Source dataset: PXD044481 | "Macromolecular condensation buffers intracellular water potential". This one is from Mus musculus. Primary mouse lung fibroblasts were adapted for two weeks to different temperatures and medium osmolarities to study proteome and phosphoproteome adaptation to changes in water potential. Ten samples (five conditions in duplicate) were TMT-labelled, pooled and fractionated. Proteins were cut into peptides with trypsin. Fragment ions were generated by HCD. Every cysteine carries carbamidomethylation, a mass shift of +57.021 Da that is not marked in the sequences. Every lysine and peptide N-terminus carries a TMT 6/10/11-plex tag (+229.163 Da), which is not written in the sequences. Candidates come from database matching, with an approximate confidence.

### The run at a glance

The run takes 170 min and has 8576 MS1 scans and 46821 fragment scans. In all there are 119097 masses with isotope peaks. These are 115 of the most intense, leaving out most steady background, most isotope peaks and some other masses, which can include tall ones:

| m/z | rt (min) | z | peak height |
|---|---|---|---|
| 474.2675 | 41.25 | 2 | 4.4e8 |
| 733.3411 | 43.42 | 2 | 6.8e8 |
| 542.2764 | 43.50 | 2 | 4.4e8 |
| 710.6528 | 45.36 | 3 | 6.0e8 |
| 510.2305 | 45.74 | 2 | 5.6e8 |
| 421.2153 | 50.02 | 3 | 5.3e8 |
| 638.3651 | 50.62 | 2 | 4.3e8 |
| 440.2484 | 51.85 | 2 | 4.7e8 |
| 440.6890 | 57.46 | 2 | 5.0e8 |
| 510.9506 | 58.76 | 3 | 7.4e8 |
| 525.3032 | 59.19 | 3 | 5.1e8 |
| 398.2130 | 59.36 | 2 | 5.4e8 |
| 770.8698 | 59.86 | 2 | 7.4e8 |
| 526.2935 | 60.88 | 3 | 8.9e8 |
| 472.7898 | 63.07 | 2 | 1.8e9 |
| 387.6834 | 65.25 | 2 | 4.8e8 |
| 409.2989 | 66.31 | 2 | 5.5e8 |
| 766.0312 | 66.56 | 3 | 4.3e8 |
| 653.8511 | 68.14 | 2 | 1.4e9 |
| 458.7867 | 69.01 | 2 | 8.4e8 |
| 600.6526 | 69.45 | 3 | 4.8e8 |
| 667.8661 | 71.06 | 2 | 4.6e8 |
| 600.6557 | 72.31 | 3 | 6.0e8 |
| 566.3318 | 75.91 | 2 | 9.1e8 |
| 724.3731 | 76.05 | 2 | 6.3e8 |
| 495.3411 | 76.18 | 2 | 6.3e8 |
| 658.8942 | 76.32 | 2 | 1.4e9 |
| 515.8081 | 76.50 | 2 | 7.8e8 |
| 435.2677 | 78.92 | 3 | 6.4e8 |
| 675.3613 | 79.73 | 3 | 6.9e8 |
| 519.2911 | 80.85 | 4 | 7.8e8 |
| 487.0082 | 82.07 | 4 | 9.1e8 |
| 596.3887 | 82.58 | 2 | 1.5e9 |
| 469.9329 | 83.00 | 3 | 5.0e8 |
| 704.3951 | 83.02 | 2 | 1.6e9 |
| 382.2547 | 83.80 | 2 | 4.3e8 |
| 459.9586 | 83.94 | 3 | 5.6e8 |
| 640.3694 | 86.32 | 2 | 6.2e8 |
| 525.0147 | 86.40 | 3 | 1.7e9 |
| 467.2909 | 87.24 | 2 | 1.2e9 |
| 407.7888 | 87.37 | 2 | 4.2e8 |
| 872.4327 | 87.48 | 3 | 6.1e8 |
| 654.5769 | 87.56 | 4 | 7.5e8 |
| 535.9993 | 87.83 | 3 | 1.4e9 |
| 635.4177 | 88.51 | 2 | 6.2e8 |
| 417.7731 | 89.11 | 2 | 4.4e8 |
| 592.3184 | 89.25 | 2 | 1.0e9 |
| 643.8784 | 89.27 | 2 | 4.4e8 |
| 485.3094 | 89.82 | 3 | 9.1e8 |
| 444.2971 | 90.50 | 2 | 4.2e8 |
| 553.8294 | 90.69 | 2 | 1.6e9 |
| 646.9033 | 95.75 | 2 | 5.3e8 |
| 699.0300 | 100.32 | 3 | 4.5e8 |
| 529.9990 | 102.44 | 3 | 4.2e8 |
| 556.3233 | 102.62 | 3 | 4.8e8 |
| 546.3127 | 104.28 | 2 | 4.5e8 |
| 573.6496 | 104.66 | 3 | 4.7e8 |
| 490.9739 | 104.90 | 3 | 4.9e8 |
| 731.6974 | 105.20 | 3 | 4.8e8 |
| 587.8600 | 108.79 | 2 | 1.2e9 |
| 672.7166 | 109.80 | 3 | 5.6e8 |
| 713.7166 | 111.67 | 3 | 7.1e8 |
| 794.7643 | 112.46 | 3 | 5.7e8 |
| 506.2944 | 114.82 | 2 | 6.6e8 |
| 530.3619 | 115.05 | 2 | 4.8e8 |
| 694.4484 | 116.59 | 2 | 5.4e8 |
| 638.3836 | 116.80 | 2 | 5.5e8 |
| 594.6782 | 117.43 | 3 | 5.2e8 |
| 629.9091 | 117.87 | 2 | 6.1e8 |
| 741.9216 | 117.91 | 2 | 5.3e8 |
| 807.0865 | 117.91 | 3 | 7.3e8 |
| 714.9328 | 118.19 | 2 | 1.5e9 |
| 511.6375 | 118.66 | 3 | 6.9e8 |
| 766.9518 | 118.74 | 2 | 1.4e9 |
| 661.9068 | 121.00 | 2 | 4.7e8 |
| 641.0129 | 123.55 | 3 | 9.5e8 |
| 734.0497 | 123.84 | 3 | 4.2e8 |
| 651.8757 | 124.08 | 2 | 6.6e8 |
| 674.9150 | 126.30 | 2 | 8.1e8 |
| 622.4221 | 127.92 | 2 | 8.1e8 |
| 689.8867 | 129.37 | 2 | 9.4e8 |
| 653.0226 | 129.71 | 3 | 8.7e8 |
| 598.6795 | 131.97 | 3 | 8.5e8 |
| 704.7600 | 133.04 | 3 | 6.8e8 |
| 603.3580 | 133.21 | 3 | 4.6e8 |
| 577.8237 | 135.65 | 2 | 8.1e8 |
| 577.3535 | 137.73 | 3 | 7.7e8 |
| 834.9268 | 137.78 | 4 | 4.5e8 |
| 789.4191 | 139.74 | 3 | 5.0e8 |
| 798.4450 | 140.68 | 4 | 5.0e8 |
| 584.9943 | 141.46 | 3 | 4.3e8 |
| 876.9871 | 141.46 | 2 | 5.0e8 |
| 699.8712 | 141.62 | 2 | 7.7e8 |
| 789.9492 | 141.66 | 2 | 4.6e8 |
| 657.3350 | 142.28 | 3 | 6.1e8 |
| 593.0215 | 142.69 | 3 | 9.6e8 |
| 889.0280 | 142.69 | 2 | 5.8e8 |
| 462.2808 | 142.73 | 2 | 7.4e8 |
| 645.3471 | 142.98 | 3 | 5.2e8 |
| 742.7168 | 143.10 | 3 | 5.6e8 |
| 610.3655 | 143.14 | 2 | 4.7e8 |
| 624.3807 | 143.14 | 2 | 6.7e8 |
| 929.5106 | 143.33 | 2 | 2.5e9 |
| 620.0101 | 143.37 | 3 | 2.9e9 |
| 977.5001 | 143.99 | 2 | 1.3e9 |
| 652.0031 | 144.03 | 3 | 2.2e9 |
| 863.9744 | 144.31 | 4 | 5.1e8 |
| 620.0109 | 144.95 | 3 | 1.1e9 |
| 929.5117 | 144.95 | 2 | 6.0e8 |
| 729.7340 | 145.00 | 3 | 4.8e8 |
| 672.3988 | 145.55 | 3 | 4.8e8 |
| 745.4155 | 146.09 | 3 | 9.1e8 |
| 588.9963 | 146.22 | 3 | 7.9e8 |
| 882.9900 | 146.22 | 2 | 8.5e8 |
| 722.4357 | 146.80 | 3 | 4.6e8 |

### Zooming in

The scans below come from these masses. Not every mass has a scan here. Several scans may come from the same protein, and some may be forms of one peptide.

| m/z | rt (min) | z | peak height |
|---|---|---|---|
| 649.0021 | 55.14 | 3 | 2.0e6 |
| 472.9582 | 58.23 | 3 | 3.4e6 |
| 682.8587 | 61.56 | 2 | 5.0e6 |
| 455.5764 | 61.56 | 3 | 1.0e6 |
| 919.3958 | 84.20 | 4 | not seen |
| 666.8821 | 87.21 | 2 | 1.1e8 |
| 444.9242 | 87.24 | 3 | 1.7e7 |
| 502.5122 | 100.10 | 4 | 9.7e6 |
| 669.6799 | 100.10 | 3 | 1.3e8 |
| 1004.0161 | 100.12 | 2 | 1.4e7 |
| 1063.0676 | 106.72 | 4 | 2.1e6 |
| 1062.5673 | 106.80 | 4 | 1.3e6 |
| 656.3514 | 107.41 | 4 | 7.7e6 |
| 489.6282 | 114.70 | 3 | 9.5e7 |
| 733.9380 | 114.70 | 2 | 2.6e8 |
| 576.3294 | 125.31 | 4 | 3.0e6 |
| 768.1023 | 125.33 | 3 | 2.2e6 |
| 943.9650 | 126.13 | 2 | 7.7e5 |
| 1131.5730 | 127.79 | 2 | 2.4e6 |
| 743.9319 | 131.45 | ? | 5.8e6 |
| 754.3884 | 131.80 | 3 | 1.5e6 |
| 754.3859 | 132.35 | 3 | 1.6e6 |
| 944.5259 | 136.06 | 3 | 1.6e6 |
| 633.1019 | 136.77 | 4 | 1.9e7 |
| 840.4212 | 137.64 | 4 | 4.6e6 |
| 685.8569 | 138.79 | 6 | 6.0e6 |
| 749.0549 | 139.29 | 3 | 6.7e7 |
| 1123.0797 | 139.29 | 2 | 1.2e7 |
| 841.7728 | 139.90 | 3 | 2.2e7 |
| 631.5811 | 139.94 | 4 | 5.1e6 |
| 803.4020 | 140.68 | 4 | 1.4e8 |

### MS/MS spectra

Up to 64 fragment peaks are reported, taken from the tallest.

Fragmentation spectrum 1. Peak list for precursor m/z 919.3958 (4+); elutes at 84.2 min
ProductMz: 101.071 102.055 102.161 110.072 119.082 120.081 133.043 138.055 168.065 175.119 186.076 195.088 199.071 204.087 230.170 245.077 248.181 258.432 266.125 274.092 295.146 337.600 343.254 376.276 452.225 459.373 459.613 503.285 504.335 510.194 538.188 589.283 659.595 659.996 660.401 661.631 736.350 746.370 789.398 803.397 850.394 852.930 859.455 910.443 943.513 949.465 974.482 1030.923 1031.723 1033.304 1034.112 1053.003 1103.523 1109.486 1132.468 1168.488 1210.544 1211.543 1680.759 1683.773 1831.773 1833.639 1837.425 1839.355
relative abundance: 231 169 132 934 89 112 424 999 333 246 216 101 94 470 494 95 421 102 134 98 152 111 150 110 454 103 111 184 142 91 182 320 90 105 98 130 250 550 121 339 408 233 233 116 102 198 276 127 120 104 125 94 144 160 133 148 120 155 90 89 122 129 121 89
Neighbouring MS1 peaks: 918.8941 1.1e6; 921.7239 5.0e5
Putative peptide: LCQDIDECETGAHQCSEAQTCVNFHGGYR picked at isotope +3, probability 0.95
Peak annotations: 110.072 [imm(H)]; 746.370 [b4]; 230.170 [cleaved tag]; 452.225 [y4]; 133.043 [imm(C(cam))]; 850.394 [y7]; 589.283 [y5]; 974.482 [b6]; 736.350 [y6]; 175.119 [y1]; 859.455 [b5]; 101.071 [imm(Q)]; 949.465 [y8]; 503.285 [b2]; 102.055 [imm(E)]; 1109.486 [y9]; 1211.543 [y10 13C]; 295.146 [y5^2]; 343.254 [b1]; 1103.523 [b7]; 266.125 [internal-GAH]; 1210.544 [y10]; 120.081 [imm(F)]

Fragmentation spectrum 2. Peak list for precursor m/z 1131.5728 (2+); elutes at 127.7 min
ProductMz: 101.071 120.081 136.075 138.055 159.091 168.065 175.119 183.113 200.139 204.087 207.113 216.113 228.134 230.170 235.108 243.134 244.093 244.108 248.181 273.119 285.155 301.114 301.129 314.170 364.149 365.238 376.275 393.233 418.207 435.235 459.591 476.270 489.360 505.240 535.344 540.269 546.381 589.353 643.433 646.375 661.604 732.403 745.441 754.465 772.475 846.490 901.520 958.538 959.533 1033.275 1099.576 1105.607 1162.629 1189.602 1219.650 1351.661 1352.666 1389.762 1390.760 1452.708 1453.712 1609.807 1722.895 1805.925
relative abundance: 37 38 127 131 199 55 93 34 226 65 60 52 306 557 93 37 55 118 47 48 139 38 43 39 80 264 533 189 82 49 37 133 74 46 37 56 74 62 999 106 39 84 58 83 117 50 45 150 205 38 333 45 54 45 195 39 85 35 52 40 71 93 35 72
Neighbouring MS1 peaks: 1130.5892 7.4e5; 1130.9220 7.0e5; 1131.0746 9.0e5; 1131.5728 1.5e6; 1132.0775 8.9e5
Putative peptide: YM(ox)IGVTYGGDNIPLSPYR picked at isotope +1, probability 0.75; else YM(ox)IGVTYGGDN(deam)IPLSPYR, probability 0.05; else another sequence or form, probability 0.20
Peak annotations for the first candidate: 230.170 [cleaved tag]; 365.238 [a1]; 959.533 [y8]; 393.233 [b1]; 476.270 [b2-CH4SO]; 136.075 [imm(Y)]; 646.375 [b4-CH4SO]; 175.119 [y1]; 1352.666 [b11-CH4SO]; 732.403 [y6]; 418.207 [y3-NH3]; 1453.712 [y13 13C]; 589.353 [b3-CH4SO]; 745.441 [b5-CH4SO]; 540.269 [b2]; 846.490 [b6-CH4SO]; 435.235 [y3]; 505.240 [y4-NH3]; 1452.708 [y13]; 1351.661 [y12]

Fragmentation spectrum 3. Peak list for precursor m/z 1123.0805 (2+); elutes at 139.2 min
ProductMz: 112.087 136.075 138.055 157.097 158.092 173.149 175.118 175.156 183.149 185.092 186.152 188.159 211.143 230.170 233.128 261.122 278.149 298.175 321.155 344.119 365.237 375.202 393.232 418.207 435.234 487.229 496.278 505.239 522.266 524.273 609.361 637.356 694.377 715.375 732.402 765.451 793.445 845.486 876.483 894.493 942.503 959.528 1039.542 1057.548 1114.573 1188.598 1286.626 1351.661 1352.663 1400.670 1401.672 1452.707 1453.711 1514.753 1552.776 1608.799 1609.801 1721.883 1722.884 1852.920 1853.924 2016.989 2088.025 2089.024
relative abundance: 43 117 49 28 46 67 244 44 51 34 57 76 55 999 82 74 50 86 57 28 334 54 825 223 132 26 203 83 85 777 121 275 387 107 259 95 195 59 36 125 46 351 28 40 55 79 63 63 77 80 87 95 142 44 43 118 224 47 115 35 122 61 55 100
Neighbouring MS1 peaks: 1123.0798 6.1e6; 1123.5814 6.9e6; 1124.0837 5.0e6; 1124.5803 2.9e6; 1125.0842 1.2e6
Putative peptide: YMIGVTYGGDNIPLSPYR, probability 0.99
Peak annotations: 230.170 [cleaved tag]; 393.232 [b1]; 524.273 [b2]; 694.377 [b4]; 959.528 [y8]; 365.237 [a1]; 637.356 [b3]; 732.402 [y6]; 175.118 [y1]; 1609.801 [y15 13C]; 418.207 [y3-NH3]; 496.278 [a2]; 793.445 [b5]; 1453.711 [y13 13C]; 435.234 [y3]; 894.493 [b6]; 609.361 [a3]; 1608.799 [y15]; 136.075 [imm(Y)]; 715.375 [y6-NH3]; 765.451 [a5]; 1452.707 [y13]; 1401.672 [b11 13C]; 298.175 [internal-PLS]; 522.266 [y4]; 505.239 [y4-NH3]; 233.128 [internal-PY-CO]; 1400.670 [b11]; 1188.598 [y11]; 1352.663 [y12 13C]; 261.122 [internal-PY]; 1286.626 [b10]; 1351.661 [y12]; 845.486 [y7]; 321.155 [y2-NH3]; 1114.573 [b8]; 211.143 [internal-IP]; 183.149 [internal-IP-CO]; 1721.883 [y16]; 158.092 [y1-NH3]; 942.503 [y8-NH3]; 112.087 [imm(R-NH3)]; 1057.548 [b7]; 876.483 [b6-H2O]; 1852.920 [y17]; 185.092 [internal-SP]; 344.119 [internal-GGDN]; 1039.542 [b7-H2O]; 157.097 [internal-GV]

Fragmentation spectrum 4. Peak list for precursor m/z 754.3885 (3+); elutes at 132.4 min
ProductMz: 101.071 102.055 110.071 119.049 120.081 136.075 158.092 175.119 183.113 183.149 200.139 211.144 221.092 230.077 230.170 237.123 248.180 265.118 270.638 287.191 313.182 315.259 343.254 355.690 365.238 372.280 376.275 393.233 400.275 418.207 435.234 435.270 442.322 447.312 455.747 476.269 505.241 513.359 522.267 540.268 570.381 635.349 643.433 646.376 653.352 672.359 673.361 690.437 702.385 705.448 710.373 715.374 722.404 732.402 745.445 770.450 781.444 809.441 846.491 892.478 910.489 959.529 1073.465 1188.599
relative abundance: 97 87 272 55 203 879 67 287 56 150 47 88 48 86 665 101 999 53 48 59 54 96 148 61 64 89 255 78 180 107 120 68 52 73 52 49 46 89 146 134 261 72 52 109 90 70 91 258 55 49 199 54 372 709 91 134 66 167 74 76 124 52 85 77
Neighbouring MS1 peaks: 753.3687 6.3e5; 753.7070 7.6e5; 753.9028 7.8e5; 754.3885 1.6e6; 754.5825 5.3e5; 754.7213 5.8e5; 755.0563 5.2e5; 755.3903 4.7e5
Compared with scan 3, the neutral mass is about 16.00 Da heavier. The peaks in common include that scan's b1, y1, y3, y4, y6, y8 and y11. Shifted by that mass: scan 3's b2 to 540.268, b3 to 653.352, b4 to 710.373, b5 to 809.441, b6 to 910.489.
Putative peptide: YM(ox)IGVTYGGDNIPLSPYR, probability 0.99
Peak annotations: 136.075 [imm(Y)]; 732.402 [y6]; 230.170 [cleaved tag]; 175.119 [y1]; 710.373 [b4]; 809.441 [b5]; 522.267 [y4]; 540.268 [b2]; 910.489 [b6]; 435.234 [y3]; 646.376 [b4-CH4SO]; 418.207 [y3-NH3]; 745.445 [b5-CH4SO]; 653.352 [b3]; 230.077 [internal-GGD]; 393.233 [b1]; 1188.599 [y11]; 892.478 [b6-H2O]; 846.491 [b6-CH4SO]; 635.349 [y5]; 158.092 [y1-NH3]; 781.444 [a5]; 365.238 [a1]; 715.374 [y6-NH3]; 959.529 [y8]; 476.269 [b2-CH4SO]; 505.241 [y4-NH3]

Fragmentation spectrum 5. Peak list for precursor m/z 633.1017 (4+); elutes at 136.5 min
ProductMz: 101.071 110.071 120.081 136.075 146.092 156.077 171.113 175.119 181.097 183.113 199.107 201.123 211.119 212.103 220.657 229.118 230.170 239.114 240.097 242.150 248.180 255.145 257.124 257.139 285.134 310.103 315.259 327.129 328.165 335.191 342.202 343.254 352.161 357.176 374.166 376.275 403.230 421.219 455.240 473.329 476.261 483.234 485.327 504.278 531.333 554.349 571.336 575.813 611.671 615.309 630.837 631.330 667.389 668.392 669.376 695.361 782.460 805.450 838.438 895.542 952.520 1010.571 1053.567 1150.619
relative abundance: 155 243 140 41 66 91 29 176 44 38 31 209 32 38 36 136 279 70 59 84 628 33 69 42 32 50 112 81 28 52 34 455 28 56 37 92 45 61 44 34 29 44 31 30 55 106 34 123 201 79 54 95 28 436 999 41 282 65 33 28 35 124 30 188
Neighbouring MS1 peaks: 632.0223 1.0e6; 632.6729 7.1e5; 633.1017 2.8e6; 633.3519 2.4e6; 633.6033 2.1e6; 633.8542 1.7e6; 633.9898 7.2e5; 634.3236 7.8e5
Putative peptide: no confident match

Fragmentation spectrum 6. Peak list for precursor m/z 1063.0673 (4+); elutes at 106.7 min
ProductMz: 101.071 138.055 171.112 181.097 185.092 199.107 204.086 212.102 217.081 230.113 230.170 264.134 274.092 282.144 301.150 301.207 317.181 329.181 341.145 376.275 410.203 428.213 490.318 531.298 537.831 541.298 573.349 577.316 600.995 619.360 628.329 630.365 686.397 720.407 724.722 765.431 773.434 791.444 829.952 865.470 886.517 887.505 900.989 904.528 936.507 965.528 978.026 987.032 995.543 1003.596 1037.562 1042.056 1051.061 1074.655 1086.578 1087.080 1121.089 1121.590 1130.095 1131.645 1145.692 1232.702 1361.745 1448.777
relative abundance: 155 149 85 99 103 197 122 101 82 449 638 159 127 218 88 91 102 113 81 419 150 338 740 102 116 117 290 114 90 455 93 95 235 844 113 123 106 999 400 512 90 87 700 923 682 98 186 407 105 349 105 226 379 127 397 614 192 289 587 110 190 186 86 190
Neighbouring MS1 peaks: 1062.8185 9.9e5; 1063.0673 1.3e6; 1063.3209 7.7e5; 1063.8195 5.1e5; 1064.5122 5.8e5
Putative peptide: ATEVSKAPEASEAAATQASPTTQLSETQVLATENK picked at isotope +2, probability 0.95
Peak annotations: 791.444 [y5]; 904.528 [y6]; 720.407 [y4]; 490.318 [y2]; 900.989 [b14^2]; 936.507 [b15^2]; 230.170 [cleaved tag]; 1087.080 [b18^2 13C]; 1130.095 [b19^2]; 865.470 [b13^2]; 619.360 [y3]; 230.113 [internal-TQ]; 376.275 [y1]; 987.032 [b16^2]; 829.952 [b12^2]; 1086.578 [b18^2]; 1051.061 [b17^2]; 1003.596 [y7]; 428.213 [internal-PTTQ]; 573.349 [b7^2]; 1121.590 [b19-NH3^2]; 686.397 [b9^2]; 1042.056 [b17-H2O^2]; 199.107 [internal-PT]; 1121.089 [b19-H2O^2]; 1145.692 [b7]; 1448.777 [y11]; 978.026 [b16-H2O^2]; 1232.702 [y9]; 101.071 [imm(Q)]; 1074.655 [b6]; 765.431 [b11^2]; 541.298 [internal-PTTQL]; 537.831 [b6^2]; 329.181 [internal-QLS]; 1131.645 [y8]; 773.434 [y5-H2O]; 185.092 [internal-SP]; 531.298 [b3]; 212.102 [internal-TQ-H2O]; 181.097 [internal-PT-H2O]; 630.365 [b4]; 628.329 [internal-PTTQLS]; 301.207 [b1]; 886.517 [y6-H2O]; 301.150 [internal-ATQ]; 887.505 [y6-NH3]; 1361.745 [y10]; 171.112 [internal-PT-CO]; 217.081 [internal-SE]

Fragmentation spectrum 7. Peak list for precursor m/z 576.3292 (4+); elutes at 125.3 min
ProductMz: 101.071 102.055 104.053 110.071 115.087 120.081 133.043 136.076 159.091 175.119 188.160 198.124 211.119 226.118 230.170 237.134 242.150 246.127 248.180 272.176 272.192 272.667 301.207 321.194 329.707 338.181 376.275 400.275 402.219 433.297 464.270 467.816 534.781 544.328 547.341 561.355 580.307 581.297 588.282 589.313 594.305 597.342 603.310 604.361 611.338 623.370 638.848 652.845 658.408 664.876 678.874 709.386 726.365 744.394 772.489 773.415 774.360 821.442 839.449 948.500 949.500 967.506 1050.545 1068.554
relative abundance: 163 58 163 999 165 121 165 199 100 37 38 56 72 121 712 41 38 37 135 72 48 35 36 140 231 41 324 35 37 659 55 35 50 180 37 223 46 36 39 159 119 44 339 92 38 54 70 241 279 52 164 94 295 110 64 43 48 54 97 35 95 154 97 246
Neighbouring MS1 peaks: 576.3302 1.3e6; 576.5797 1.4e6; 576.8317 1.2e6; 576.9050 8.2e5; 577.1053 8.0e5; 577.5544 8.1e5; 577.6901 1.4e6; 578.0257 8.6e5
Putative peptide: AYFDLQTHVIQVPQGK, probability 0.99
Peak annotations: 110.071 [imm(H)]; 230.170 [cleaved tag]; 433.297 [y2]; 603.310 [b8^2]; 376.275 [y1]; 726.365 [b4]; 658.408 [y4]; 1068.554 [b7]; 652.845 [b9^2]; 329.707 [y4^2]; 561.355 [y3]; 136.076 [imm(Y)]; 544.328 [y3-NH3]; 101.071 [imm(Q)]; 967.506 [b6]; 321.194 [y4-NH3^2]; 120.081 [imm(F)]; 226.118 [internal-PQ]; 594.305 [b8-H2O^2]; 839.449 [b5]; 1050.545 [b7-H2O]; 949.500 [b6-H2O]; 709.386 [b10^2]; 198.124 [internal-PQ-CO]; 464.270 [b2]; 821.442 [b5-H2O]; 773.415 [b11^2]; 237.134 [internal-HV]; 338.181 [internal-THV]; 611.338 [b3]; 242.150 [internal-LQ]; 301.207 [b1]; 272.667 [y3-NH3^2]

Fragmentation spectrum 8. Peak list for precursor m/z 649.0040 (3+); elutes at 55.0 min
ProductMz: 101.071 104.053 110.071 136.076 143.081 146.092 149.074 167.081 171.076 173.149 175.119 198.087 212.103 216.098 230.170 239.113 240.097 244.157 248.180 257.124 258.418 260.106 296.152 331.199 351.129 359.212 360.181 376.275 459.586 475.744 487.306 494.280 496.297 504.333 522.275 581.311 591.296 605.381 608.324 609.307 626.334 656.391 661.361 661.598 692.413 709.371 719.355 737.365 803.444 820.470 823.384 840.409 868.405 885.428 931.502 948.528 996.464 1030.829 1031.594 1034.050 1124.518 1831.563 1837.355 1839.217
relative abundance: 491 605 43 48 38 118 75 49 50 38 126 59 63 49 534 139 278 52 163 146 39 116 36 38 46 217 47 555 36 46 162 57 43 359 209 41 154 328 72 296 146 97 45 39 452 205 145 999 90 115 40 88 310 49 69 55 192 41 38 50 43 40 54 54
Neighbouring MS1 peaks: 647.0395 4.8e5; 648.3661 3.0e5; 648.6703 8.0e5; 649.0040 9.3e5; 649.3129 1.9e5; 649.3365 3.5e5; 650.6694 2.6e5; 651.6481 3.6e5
Putative peptide: EYSQMQQQSTQK picked at isotope +1, probability 0.99
Peak annotations: 737.365 [b4]; 104.053 [imm(M)]; 376.275 [y1]; 230.170 [cleaved tag]; 101.071 [imm(Q)]; 692.413 [y4]; 504.333 [y2]; 605.381 [y3]; 868.405 [b5]; 609.307 [b3]; 359.212 [b1]; 522.275 [b2]; 709.371 [a4]; 996.464 [b6]; 487.306 [y2-NH3]; 591.296 [b3-H2O]; 257.124 [internal-QQ]; 719.355 [b4-H2O]; 260.106 [internal-QM]; 820.470 [y5]; 803.444 [y5-NH3]; 840.409 [a5]; 931.502 [y6-NH3]; 198.087 [internal-SQ-H2O]; 494.280 [a2]; 948.528 [y6]; 244.157 [y2-NH3^2]; 216.098 [internal-SQ]; 136.076 [imm(Y)]; 1124.518 [b7]; 581.311 [a3]

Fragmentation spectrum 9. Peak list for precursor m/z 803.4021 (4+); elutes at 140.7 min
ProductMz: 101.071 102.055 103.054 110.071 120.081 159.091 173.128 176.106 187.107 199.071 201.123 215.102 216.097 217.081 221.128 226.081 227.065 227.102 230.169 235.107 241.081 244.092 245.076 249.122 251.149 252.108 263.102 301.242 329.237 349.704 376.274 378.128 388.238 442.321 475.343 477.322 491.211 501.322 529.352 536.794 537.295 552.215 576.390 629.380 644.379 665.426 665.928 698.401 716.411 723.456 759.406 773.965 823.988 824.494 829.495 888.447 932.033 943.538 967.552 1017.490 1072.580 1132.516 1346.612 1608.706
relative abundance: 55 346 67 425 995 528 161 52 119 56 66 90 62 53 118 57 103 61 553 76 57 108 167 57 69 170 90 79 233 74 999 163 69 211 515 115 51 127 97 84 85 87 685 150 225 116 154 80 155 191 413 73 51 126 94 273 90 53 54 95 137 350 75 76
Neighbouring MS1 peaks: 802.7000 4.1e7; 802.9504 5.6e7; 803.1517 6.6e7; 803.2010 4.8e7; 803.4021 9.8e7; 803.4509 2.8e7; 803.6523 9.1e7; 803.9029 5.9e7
Putative peptide: VLSDDEEDVDFDIIHNANDTFTVK picked at isotope +1, probability 0.95
Peak annotations: 376.274 [y1]; 120.081 [imm(F)]; 576.390 [y3]; 230.169 [cleaved tag]; 475.343 [y2]; 110.071 [imm(H)]; 759.406 [b5]; 1132.516 [b8]; 102.055 [imm(E)]; 888.447 [b6]; 329.237 [b1]; 644.379 [b4]; 442.321 [b2]; 723.456 [y4]; 252.108 [internal-HN]; 245.076 [internal-DE]; 378.128 [internal-DFD]; 173.128 [internal-LS-CO]; 187.107 [internal-DV-CO]; 221.128 [internal-TF-CO]; 227.065 [internal-DE-H2O]; 529.352 [b3]; 1017.490 [b7]; 215.102 [internal-DV]; 263.102 [internal-DF]; 301.242 [a1]; 235.107 [internal-DF-CO]; 1608.706 [b12]; 1346.612 [b10]; 251.149 [internal-IH]; 201.123 [internal-LS]; 249.122 [internal-TF]; 199.071 [internal-DT-H2O]; 217.081 [internal-DT]; 491.211 [internal-DFDI]

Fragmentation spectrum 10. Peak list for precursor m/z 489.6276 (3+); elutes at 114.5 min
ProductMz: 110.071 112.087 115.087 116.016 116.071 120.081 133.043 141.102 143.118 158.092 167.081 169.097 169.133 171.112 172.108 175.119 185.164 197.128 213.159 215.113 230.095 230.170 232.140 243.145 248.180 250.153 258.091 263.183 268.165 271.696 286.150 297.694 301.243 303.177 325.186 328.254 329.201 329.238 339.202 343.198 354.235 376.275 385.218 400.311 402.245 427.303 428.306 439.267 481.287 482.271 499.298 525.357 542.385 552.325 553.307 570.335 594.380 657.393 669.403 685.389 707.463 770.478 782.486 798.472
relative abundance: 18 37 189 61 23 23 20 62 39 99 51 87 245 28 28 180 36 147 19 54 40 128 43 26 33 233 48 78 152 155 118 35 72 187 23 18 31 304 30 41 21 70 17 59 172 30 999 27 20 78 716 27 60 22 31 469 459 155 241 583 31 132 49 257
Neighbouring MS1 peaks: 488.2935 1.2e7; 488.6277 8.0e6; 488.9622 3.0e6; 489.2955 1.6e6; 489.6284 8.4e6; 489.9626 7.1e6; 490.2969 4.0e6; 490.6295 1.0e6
Putative peptide: VVPCLVAPVAGR, probability 0.99
Peak annotations: 428.306 [b2]; 499.298 [y5]; 685.389 [b4]; 570.335 [y6]; 329.238 [b1]; 798.472 [b5]; 169.133 [internal-VP-CO]; 669.403 [y7]; 250.153 [y5^2]; 303.177 [y3]; 175.119 [y1]; 402.245 [y4]; 657.393 [a4]; 268.165 [internal-VAP]; 197.128 [internal-VP]; 770.478 [a5]; 230.170 [cleaved tag]; 286.150 [y3-NH3]; 158.092 [y1-NH3]; 169.097 [internal-AP]; 482.271 [y5-NH3]; 301.243 [a1]; 141.102 [internal-AP-CO]; 400.311 [a2]; 215.113 [y2-NH3]; 782.486 [y8]; 258.091 [internal-PC]; 232.140 [y2]; 230.095 [internal-PC-CO]; 143.118 [internal-VA-CO]; 112.087 [imm(R-NH3)]; 185.164 [internal-LV-CO]; 553.307 [y6-NH3]; 339.202 [internal-APVA]; 171.112 [internal-VA]; 525.357 [b3]; 325.186 [internal-PVAG]; 133.043 [imm(C(cam))]; 213.159 [internal-LV]; 385.218 [y4-NH3]

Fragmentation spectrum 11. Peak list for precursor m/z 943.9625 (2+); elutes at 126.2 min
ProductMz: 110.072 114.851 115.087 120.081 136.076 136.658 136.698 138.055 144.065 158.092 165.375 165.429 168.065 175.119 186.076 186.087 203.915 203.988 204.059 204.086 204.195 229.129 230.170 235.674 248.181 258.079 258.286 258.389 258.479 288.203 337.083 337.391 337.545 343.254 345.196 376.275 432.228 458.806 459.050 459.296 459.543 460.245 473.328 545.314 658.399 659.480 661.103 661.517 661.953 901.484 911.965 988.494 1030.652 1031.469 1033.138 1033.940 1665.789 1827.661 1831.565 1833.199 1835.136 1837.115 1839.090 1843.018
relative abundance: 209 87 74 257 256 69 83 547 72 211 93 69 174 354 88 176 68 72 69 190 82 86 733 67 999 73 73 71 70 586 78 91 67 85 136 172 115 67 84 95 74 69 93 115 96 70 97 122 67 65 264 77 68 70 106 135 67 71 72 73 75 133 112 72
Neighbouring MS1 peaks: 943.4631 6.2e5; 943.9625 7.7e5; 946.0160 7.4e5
Putative peptide: unknown

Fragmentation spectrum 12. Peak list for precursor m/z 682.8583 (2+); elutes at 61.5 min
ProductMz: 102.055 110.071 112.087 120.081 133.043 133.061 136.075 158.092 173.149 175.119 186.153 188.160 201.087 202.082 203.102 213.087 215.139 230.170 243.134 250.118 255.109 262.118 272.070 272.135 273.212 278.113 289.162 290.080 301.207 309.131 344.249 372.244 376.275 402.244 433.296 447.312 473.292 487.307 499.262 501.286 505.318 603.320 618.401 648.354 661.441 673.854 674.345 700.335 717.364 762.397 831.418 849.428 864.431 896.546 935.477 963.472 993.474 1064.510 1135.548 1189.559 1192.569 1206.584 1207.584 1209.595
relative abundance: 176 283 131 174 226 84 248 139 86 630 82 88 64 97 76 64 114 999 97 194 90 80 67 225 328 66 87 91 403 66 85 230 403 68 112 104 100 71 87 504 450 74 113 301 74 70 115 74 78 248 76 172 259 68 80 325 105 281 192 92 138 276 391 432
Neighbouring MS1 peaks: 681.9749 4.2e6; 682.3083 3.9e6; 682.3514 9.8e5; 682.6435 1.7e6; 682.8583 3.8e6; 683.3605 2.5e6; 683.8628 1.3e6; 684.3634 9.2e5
Putative peptide: AAEFNSNLNR, probability 0.99
Peak annotations: 230.170 [cleaved tag]; 175.119 [y1]; 501.286 [b3]; 301.207 [b1]; 273.212 [a1]; 963.472 [b7]; 648.354 [b4]; 1064.510 [y9]; 864.431 [y7]; 762.397 [b5]; 372.244 [b2]; 272.135 [y2-NH3]; 102.055 [imm(E)]; 120.081 [imm(F)]; 849.428 [b6]; 158.092 [y1-NH3]; 112.087 [imm(R-NH3)]; 674.345 [p-NH3^2]; 993.474 [y8]; 473.292 [a3]; 202.082 [internal-NS]; 499.262 [y4-NH3]; 289.162 [y2]; 344.249 [a2]; 935.477 [a7]; 262.118 [internal-FN]; 717.364 [y6]; 831.418 [b6-H2O]; 700.335 [y6-NH3]; 603.320 [y5]; 673.854 [p-H2O^2]; 402.244 [y3]; 201.087 [internal-AE]

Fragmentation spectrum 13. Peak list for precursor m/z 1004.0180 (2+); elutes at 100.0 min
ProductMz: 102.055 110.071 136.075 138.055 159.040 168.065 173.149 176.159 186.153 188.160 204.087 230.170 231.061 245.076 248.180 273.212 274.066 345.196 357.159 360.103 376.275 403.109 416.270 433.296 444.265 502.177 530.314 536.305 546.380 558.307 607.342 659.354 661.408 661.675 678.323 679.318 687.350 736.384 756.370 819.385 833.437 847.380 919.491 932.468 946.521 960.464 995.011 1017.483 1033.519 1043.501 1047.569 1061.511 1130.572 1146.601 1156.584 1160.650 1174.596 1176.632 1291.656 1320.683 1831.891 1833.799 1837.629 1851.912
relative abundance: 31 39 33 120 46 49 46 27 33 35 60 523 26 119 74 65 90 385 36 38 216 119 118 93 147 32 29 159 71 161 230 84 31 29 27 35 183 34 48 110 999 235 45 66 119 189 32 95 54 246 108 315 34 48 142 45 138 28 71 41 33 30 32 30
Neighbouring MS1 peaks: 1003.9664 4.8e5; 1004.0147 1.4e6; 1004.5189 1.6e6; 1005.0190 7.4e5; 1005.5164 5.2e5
Putative peptide: DVNECLTIPEACK, probability 0.99
Peak annotations: 833.437 [y5]; 230.170 [cleaved tag]; 345.196 [b1]; 1061.511 [b7]; 1043.501 [b7-H2O]; 847.380 [b5]; 607.342 [y3]; 376.275 [y1]; 960.464 [b6]; 687.350 [b4]; 558.307 [b3]; 536.305 [y2]; 444.265 [b2]; 1156.584 [b8-H2O]; 1174.596 [b8]; 946.521 [y6]; 416.270 [a2]; 819.385 [a5]; 1047.569 [y7]; 659.354 [a4]; 932.468 [a6]; 1033.519 [a7]; 1146.601 [a8]; 1160.650 [y8]; 1320.683 [y9]; 736.384 [y4]; 995.011 [p-H2O^2]; 102.055 [imm(E)]; 530.314 [a3]

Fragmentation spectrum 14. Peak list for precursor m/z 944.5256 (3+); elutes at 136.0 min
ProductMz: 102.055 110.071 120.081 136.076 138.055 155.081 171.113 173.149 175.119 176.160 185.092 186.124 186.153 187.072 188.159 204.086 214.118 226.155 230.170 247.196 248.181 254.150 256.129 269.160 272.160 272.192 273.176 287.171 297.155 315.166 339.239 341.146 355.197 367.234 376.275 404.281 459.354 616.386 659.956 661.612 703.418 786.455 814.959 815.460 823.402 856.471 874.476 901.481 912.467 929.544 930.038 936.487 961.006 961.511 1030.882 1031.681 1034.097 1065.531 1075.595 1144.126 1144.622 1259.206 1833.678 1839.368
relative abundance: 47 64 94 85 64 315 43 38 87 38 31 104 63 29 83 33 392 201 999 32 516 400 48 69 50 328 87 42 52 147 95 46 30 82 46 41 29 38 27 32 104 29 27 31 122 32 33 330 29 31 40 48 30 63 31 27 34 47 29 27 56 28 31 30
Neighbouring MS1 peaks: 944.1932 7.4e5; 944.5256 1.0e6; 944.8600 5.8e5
Putative peptide: unidentified

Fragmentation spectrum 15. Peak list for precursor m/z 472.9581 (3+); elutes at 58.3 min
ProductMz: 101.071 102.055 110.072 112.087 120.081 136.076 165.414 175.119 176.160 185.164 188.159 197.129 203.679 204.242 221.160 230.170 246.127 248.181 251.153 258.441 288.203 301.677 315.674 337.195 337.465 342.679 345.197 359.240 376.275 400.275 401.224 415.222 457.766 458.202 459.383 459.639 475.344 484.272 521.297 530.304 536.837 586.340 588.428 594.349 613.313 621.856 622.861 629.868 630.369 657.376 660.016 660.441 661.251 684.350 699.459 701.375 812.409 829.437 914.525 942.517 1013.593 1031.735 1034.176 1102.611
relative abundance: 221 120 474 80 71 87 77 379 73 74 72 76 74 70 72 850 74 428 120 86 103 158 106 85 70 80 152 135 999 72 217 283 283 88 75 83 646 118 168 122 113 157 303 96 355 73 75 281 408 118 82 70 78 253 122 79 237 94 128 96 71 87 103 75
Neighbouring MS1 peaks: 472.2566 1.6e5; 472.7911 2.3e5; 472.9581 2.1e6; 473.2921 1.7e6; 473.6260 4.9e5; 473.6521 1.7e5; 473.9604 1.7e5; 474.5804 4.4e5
Putative peptide: DREAQLVK, probability 0.99
Peak annotations: 376.275 [y1]; 230.170 [cleaved tag]; 475.344 [y2]; 613.313 [b3-NH3]; 588.428 [y3]; 415.222 [b5^2]; 684.350 [b4-NH3]; 812.409 [b5-NH3]; 101.071 [imm(Q)]; 521.297 [b7^2]; 345.197 [b1]; 914.525 [a6]; 699.459 [y4-NH3]; 102.055 [imm(E)]; 251.153 [b2^2]; 484.272 [b2-NH3]; 536.837 [y7^2]; 315.674 [b3^2]; 942.517 [b6]; 829.437 [b5]; 112.087 [imm(R-NH3)]; 342.679 [b4-NH3^2]; 701.375 [b4]

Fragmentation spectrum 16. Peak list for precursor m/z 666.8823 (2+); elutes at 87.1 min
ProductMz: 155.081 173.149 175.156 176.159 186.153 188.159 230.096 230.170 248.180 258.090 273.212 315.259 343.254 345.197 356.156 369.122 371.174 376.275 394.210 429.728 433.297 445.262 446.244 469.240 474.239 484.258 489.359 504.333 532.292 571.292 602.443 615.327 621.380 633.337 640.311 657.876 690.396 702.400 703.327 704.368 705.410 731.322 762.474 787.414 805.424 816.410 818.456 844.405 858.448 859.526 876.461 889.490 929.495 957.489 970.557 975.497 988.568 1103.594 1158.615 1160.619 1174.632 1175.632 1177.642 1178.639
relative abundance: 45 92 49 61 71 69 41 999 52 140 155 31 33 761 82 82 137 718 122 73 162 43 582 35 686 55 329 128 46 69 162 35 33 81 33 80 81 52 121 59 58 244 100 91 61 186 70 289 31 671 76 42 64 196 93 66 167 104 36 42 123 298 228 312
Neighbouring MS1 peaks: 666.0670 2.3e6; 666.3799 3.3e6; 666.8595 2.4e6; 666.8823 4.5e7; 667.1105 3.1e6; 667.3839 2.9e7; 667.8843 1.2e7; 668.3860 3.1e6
Putative peptide: DEPCLLK, probability 0.99
Peak annotations: 230.170 [cleaved tag]; 345.197 [b1]; 376.275 [y1]; 474.239 [b2]; 859.526 [y5]; 446.244 [a2]; 489.359 [y2]; 844.405 [b5]; 731.322 [b4]; 957.489 [b6]; 816.410 [a5]; 988.568 [y6]; 602.443 [y3]; 258.090 [internal-PC]; 371.174 [internal-PCL]; 703.327 [a4]; 762.474 [y4]; 970.557 [y6-H2O]; 657.876 [p-H2O^2]; 571.292 [b3]; 929.495 [a6]; 484.258 [internal-PCLL]; 230.096 [internal-PC-CO]

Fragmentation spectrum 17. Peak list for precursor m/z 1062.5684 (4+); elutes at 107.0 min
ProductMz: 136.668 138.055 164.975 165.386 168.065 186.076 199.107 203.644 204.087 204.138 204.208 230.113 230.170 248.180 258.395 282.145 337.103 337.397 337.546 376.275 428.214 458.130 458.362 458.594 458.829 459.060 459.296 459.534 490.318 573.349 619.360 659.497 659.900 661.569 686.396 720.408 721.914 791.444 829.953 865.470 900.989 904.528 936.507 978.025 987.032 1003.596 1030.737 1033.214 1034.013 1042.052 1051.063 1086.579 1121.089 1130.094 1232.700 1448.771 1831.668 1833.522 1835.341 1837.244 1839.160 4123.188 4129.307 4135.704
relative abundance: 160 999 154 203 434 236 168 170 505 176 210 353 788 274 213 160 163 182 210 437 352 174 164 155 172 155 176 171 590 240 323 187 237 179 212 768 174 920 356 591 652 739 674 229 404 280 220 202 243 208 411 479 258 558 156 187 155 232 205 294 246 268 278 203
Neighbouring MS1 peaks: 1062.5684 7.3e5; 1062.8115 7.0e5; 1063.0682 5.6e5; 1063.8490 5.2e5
Putative peptide: ATEVSKAPEASEAAATQASPTTQLSETQVLATENK, probability 0.99
Peak annotations: 791.444 [y5]; 230.170 [cleaved tag]; 720.408 [y4]; 904.528 [y6]; 936.507 [b15^2]; 900.989 [b14^2]; 865.470 [b13^2]; 490.318 [y2]; 1130.094 [b19^2]; 1086.579 [b18^2]; 376.275 [y1]; 1051.063 [b17^2]; 987.032 [b16^2]; 829.953 [b12^2]; 230.113 [internal-TQ]; 428.214 [internal-PTTQ]; 619.360 [y3]; 1003.596 [y7]; 1121.089 [b19-H2O^2]; 573.349 [b7^2]; 978.025 [b16-H2O^2]; 686.396 [b9^2]; 1042.052 [b17-H2O^2]; 1448.771 [y11]; 721.914 [b10^2]; 199.107 [internal-PT]; 1232.700 [y9]

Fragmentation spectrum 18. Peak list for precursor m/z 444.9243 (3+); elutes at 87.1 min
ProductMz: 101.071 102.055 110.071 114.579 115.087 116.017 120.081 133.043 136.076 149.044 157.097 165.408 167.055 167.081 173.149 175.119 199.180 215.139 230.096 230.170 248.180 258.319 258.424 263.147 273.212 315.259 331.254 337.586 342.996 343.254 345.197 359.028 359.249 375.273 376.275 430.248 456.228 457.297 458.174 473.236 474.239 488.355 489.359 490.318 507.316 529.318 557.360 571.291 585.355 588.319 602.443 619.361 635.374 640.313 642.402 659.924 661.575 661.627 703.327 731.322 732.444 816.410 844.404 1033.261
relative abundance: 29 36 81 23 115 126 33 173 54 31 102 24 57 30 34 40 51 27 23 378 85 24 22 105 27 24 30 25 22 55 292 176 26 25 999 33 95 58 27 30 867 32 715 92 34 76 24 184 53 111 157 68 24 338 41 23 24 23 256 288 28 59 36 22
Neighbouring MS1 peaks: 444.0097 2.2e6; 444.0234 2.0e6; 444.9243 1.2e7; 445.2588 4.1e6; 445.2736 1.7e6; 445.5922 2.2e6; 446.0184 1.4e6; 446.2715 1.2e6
The same neutral mass as scan 16, in a different charge state and at about the same time. Shared peaks include scan 16's b1, b2, b3, b4, b5, y1, y2 and y3.
Putative peptide: DEPCLLK, probability 0.99
Peak annotations: 376.275 [y1]; 474.239 [b2]; 489.359 [y2]; 230.170 [cleaved tag]; 345.197 [b1]; 731.322 [b4]; 703.327 [a4]; 571.291 [b3]; 133.043 [imm(C(cam))]; 602.443 [y3]; 456.228 [b2-H2O]; 816.410 [a5]; 844.404 [b5]; 102.055 [imm(E)]; 359.249 [y1-NH3]

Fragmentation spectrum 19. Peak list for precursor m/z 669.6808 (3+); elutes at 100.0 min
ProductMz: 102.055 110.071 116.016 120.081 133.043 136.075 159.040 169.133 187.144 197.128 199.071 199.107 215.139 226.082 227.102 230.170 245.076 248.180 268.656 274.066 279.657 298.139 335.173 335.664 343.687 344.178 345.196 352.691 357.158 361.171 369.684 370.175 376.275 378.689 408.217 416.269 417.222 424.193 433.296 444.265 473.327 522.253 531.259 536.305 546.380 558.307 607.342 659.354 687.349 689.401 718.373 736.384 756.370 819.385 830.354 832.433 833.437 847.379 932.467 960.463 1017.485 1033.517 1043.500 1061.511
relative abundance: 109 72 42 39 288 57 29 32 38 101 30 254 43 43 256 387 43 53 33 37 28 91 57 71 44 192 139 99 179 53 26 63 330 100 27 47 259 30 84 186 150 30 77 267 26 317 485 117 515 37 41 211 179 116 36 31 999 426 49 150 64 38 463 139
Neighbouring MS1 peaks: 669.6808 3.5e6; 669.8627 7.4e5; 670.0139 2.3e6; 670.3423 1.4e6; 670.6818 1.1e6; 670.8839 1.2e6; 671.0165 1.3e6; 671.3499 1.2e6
The same neutral mass as scan 13, in a different charge state and at about the same time. The peaks in common include scan 13's b5, b6, b7, y1, y2, y3, y4 and y5.
Putative peptide: DVNECLTIPEACK, probability 0.99
Peak annotations: 833.437 [y5]; 687.349 [b4]; 607.342 [y3]; 1043.500 [b7-H2O]; 847.379 [b5]; 230.170 [cleaved tag]; 376.275 [y1]; 558.307 [b3]; 133.043 [imm(C(cam))]; 536.305 [y2]; 417.222 [y5^2]; 227.102 [internal-PE]; 199.107 [internal-PE-CO]; 736.384 [y4]; 444.265 [b2]; 960.463 [b6]; 1061.511 [b7]; 345.196 [b1]; 659.354 [a4]; 819.385 [a5]; 102.055 [imm(E)]; 197.128 [internal-LT-H2O]; 298.139 [internal-PEA]; 932.467 [a6]; 416.269 [a2]; 215.139 [internal-LT]; 718.373 [y4-H2O]; 1033.517 [a7]; 187.144 [internal-LT-CO]; 830.354 [b5-NH3]; 268.656 [y2^2]; 408.217 [y5-H2O^2]

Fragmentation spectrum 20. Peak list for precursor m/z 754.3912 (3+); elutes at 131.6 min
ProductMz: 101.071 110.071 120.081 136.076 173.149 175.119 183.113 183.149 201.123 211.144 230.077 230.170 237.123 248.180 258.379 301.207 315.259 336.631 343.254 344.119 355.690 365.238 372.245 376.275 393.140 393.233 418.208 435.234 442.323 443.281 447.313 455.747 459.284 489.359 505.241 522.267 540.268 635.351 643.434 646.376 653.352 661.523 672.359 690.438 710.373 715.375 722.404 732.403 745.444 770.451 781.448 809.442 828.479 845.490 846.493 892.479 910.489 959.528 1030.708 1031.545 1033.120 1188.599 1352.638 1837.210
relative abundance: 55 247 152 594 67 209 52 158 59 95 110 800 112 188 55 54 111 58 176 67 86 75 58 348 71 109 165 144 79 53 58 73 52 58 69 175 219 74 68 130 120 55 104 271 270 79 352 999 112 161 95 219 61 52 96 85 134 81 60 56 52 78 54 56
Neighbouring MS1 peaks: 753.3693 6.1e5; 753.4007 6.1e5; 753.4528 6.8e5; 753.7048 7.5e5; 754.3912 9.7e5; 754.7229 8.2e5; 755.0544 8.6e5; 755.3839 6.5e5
Same precursor as scan 4. Shared peaks include scan 4's b6, y1, y3, y4, y5, y6, y8 and y11.
Putative peptide: YM(ox)IGVTYGGDNIPLSPYR, probability 0.90
Peak annotations: 732.403 [y6]; 230.170 [cleaved tag]; 136.076 [imm(Y)]; 710.373 [b4]; 540.268 [b2]; 809.442 [b5]; 175.119 [y1]; 522.267 [y4]; 418.208 [y3-NH3]; 183.149 [internal-IP-CO]; 435.234 [y3]; 910.489 [b6]; 646.376 [b4-CH4SO]; 653.352 [b3]; 745.444 [b5-CH4SO]; 230.077 [internal-DN]; 393.233 [b1]; 846.493 [b6-CH4SO]; 211.144 [internal-IP]; 781.448 [a5]; 892.479 [b6-H2O]; 959.528 [y8]; 715.375 [y6-NH3]; 1188.599 [y11]; 365.238 [a1]; 635.351 [y5]; 393.140 [internal-YGGD]; 505.241 [y4-NH3]; 344.119 [internal-GGDN]; 201.123 [internal-VT]; 845.490 [y7]; 183.113 [internal-VT-H2O]

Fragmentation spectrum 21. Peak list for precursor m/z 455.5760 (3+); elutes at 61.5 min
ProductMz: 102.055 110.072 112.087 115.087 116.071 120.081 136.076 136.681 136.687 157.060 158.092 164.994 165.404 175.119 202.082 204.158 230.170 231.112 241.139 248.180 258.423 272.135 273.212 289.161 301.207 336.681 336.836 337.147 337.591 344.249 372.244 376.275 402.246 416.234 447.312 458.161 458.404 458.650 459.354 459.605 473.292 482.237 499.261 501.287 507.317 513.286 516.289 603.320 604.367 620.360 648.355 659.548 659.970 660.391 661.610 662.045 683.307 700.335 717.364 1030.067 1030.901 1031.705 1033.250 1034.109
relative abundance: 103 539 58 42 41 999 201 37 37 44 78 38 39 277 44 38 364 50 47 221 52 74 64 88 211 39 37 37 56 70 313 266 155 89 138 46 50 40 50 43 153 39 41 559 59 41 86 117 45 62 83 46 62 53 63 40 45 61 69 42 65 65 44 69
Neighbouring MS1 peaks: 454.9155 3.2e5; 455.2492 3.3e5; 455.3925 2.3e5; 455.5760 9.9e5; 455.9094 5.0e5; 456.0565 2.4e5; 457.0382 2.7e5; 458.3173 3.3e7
The same neutral mass as scan 12, in a different charge state and at about the same time. The peaks in common include that scan's b2, b3, b4, y1, y2, y3, y5 and y6.
Putative peptide: AAEFNSNLNR, probability 0.99
Peak annotations: 120.081 [imm(F)]; 501.287 [b3]; 230.170 [cleaved tag]; 372.244 [b2]; 175.119 [y1]; 301.207 [b1]; 402.246 [y3]; 473.292 [a3]; 603.320 [y5]; 102.055 [imm(E)]; 289.161 [y2]; 516.289 [y4]; 648.355 [b4]; 158.092 [y1-NH3]; 272.135 [y2-NH3]; 344.249 [a2]; 717.364 [y6]; 273.212 [a1]; 620.360 [a4]; 700.335 [y6-NH3]; 112.087 [imm(R-NH3)]; 202.082 [internal-NS]; 499.261 [y4-NH3]

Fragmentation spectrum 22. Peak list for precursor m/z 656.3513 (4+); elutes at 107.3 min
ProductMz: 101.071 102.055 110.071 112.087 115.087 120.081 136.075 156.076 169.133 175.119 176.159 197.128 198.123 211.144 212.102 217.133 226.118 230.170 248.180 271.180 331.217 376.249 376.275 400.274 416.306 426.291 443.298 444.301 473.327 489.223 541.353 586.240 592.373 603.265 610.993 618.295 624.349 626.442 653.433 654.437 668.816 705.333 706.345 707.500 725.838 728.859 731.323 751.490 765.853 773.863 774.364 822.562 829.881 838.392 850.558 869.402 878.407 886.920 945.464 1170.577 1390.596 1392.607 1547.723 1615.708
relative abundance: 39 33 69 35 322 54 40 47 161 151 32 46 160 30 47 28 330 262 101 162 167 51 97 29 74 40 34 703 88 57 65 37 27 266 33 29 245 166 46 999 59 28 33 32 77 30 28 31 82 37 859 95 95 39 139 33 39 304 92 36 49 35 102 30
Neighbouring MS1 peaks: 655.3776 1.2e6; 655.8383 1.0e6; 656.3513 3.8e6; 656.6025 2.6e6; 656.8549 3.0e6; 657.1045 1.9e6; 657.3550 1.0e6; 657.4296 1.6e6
Putative peptide: no peptide assigned

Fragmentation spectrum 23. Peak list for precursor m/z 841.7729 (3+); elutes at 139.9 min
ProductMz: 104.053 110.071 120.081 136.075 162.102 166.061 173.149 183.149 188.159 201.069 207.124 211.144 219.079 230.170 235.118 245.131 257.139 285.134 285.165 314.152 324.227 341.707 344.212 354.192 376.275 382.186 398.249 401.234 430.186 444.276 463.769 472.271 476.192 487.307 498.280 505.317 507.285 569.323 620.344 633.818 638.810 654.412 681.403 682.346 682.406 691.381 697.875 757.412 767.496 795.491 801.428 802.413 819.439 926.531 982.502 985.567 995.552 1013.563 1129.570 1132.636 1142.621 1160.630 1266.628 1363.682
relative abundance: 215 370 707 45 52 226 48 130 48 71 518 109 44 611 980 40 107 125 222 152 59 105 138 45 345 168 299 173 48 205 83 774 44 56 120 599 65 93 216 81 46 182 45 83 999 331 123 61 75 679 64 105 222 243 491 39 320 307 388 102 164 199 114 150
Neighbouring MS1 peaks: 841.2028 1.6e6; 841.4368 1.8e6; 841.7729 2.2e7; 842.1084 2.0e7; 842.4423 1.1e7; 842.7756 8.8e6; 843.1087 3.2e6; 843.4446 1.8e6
Putative peptide: NGAPIIMSFPHFYQADEK, probability 0.99
Peak annotations: 682.406 [b5]; 235.118 [internal-PH]; 472.271 [b3]; 120.081 [imm(F)]; 795.491 [b6]; 230.170 [cleaved tag]; 505.317 [y2]; 207.124 [internal-PH-CO]; 982.502 [y6]; 1129.570 [y7]; 110.071 [imm(H)]; 376.275 [y1]; 691.381 [y4]; 995.552 [b8-H2O]; 1013.563 [b8]; 926.531 [b7]; 819.439 [y5]; 620.344 [y3]; 104.053 [imm(M)]; 444.276 [a3]; 1160.630 [b9]; 654.412 [a5]; 401.234 [b2]; 382.186 [internal-FPH]; 1142.621 [b9-H2O]; 1363.682 [y9]; 344.212 [b1]; 183.149 [internal-PI-CO]; 285.134 [internal-HF]; 697.875 [b11^2]; 1266.628 [y8]; 211.144 [internal-PI]; 257.139 [internal-HF-CO]; 802.413 [y5-NH3]; 1132.636 [a9]; 569.323 [b4]; 682.346 [y9^2]; 633.818 [y8^2]; 767.496 [a6]; 201.069 [internal-MS-H2O]; 801.428 [y5-H2O]; 324.227 [internal-PII]; 487.307 [y2-H2O]; 136.075 [imm(Y)]; 219.079 [internal-MS]; 245.131 [internal-IM]; 985.567 [a8]

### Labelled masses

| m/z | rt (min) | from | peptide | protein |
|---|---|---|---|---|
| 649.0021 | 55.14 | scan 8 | EYSQMQQQSTQK picked at isotope +1 | Phf10 |
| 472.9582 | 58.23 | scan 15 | DREAQLVK | Slc12a6 (or a close relative) |
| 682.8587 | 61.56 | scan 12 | AAEFNSNLNR | Phf10 |
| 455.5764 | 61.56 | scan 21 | AAEFNSNLNR | Phf10 |
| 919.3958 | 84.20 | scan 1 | LCQDIDECETGAHQCSEAQTCVNFHGGYR picked at isotope +3 | Efemp2 |
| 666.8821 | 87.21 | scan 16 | DEPCLLK | Flnb |
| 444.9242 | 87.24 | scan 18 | DEPCLLK | Flnb |
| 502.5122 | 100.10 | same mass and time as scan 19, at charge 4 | DVNECLTIPEACK | Efemp2 |
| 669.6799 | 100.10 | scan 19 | DVNECLTIPEACK | Efemp2 |
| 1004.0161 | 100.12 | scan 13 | DVNECLTIPEACK | Efemp2 |
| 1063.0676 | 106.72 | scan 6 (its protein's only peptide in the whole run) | ATEVSKAPEASEAAATQASPTTQLSETQVLATENK picked at isotope +2 | Maged2 (rests on one peptide) |
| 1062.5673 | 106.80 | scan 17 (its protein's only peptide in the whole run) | ATEVSKAPEASEAAATQASPTTQLSETQVLATENK | Maged2 (rests on one peptide) |
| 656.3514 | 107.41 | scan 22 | unknown | - |
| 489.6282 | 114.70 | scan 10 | VVPCLVAPVAGR | Flnb |
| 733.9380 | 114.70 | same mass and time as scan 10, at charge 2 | VVPCLVAPVAGR | Flnb |
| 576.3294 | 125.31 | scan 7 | AYFDLQTHVIQVPQGK | Phf10 |
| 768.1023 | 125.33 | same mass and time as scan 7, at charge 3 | AYFDLQTHVIQVPQGK | Phf10 |
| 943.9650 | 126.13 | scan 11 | unknown | - |
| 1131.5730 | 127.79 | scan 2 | YM(ox)IGVTYGGDNIPLSPYR picked at isotope +1 (uncertain) | Flnb |
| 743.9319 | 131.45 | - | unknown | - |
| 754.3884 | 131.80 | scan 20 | YM(ox)IGVTYGGDNIPLSPYR | Flnb |
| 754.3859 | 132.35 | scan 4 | YM(ox)IGVTYGGDNIPLSPYR | Flnb |
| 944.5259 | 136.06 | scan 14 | unknown | - |
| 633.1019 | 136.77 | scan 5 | unknown | - |
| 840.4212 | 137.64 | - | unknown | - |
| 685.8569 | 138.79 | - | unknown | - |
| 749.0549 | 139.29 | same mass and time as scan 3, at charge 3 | YMIGVTYGGDNIPLSPYR | Flnb |
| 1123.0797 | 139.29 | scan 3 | YMIGVTYGGDNIPLSPYR | Flnb |
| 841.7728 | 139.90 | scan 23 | NGAPIIMSFPHFYQADEK | Scarb2 |
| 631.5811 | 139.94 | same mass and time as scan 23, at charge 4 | NGAPIIMSFPHFYQADEK | Scarb2 |
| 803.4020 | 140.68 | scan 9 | VLSDDEEDVDFDIIHNANDTFTVK picked at isotope +1 | Flnb |

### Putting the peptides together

- Scans 1, 13 and 19: 2 peptides of EGF-containing fibulin-like extracellular matrix protein 2 (Efemp2, Q9WVJ9). These scans cover residues 54-66 and 280-308 of its 443 residues.
- Scans 2, 3, 4, 9, 10, 16, 18 and 20: 4 peptides of Filamin-B (Flnb, Q80X90). These scans cover residues 787-810, 988-999, 1588-1605 and 1949-1955 of its 2602 residues.
- Scans 7, 8, 12 and 21: 3 peptides of PHD finger protein 10 (Phf10, Q9D8M7). These scans cover residues 178-189, 206-215 and 223-238 of its 497 residues.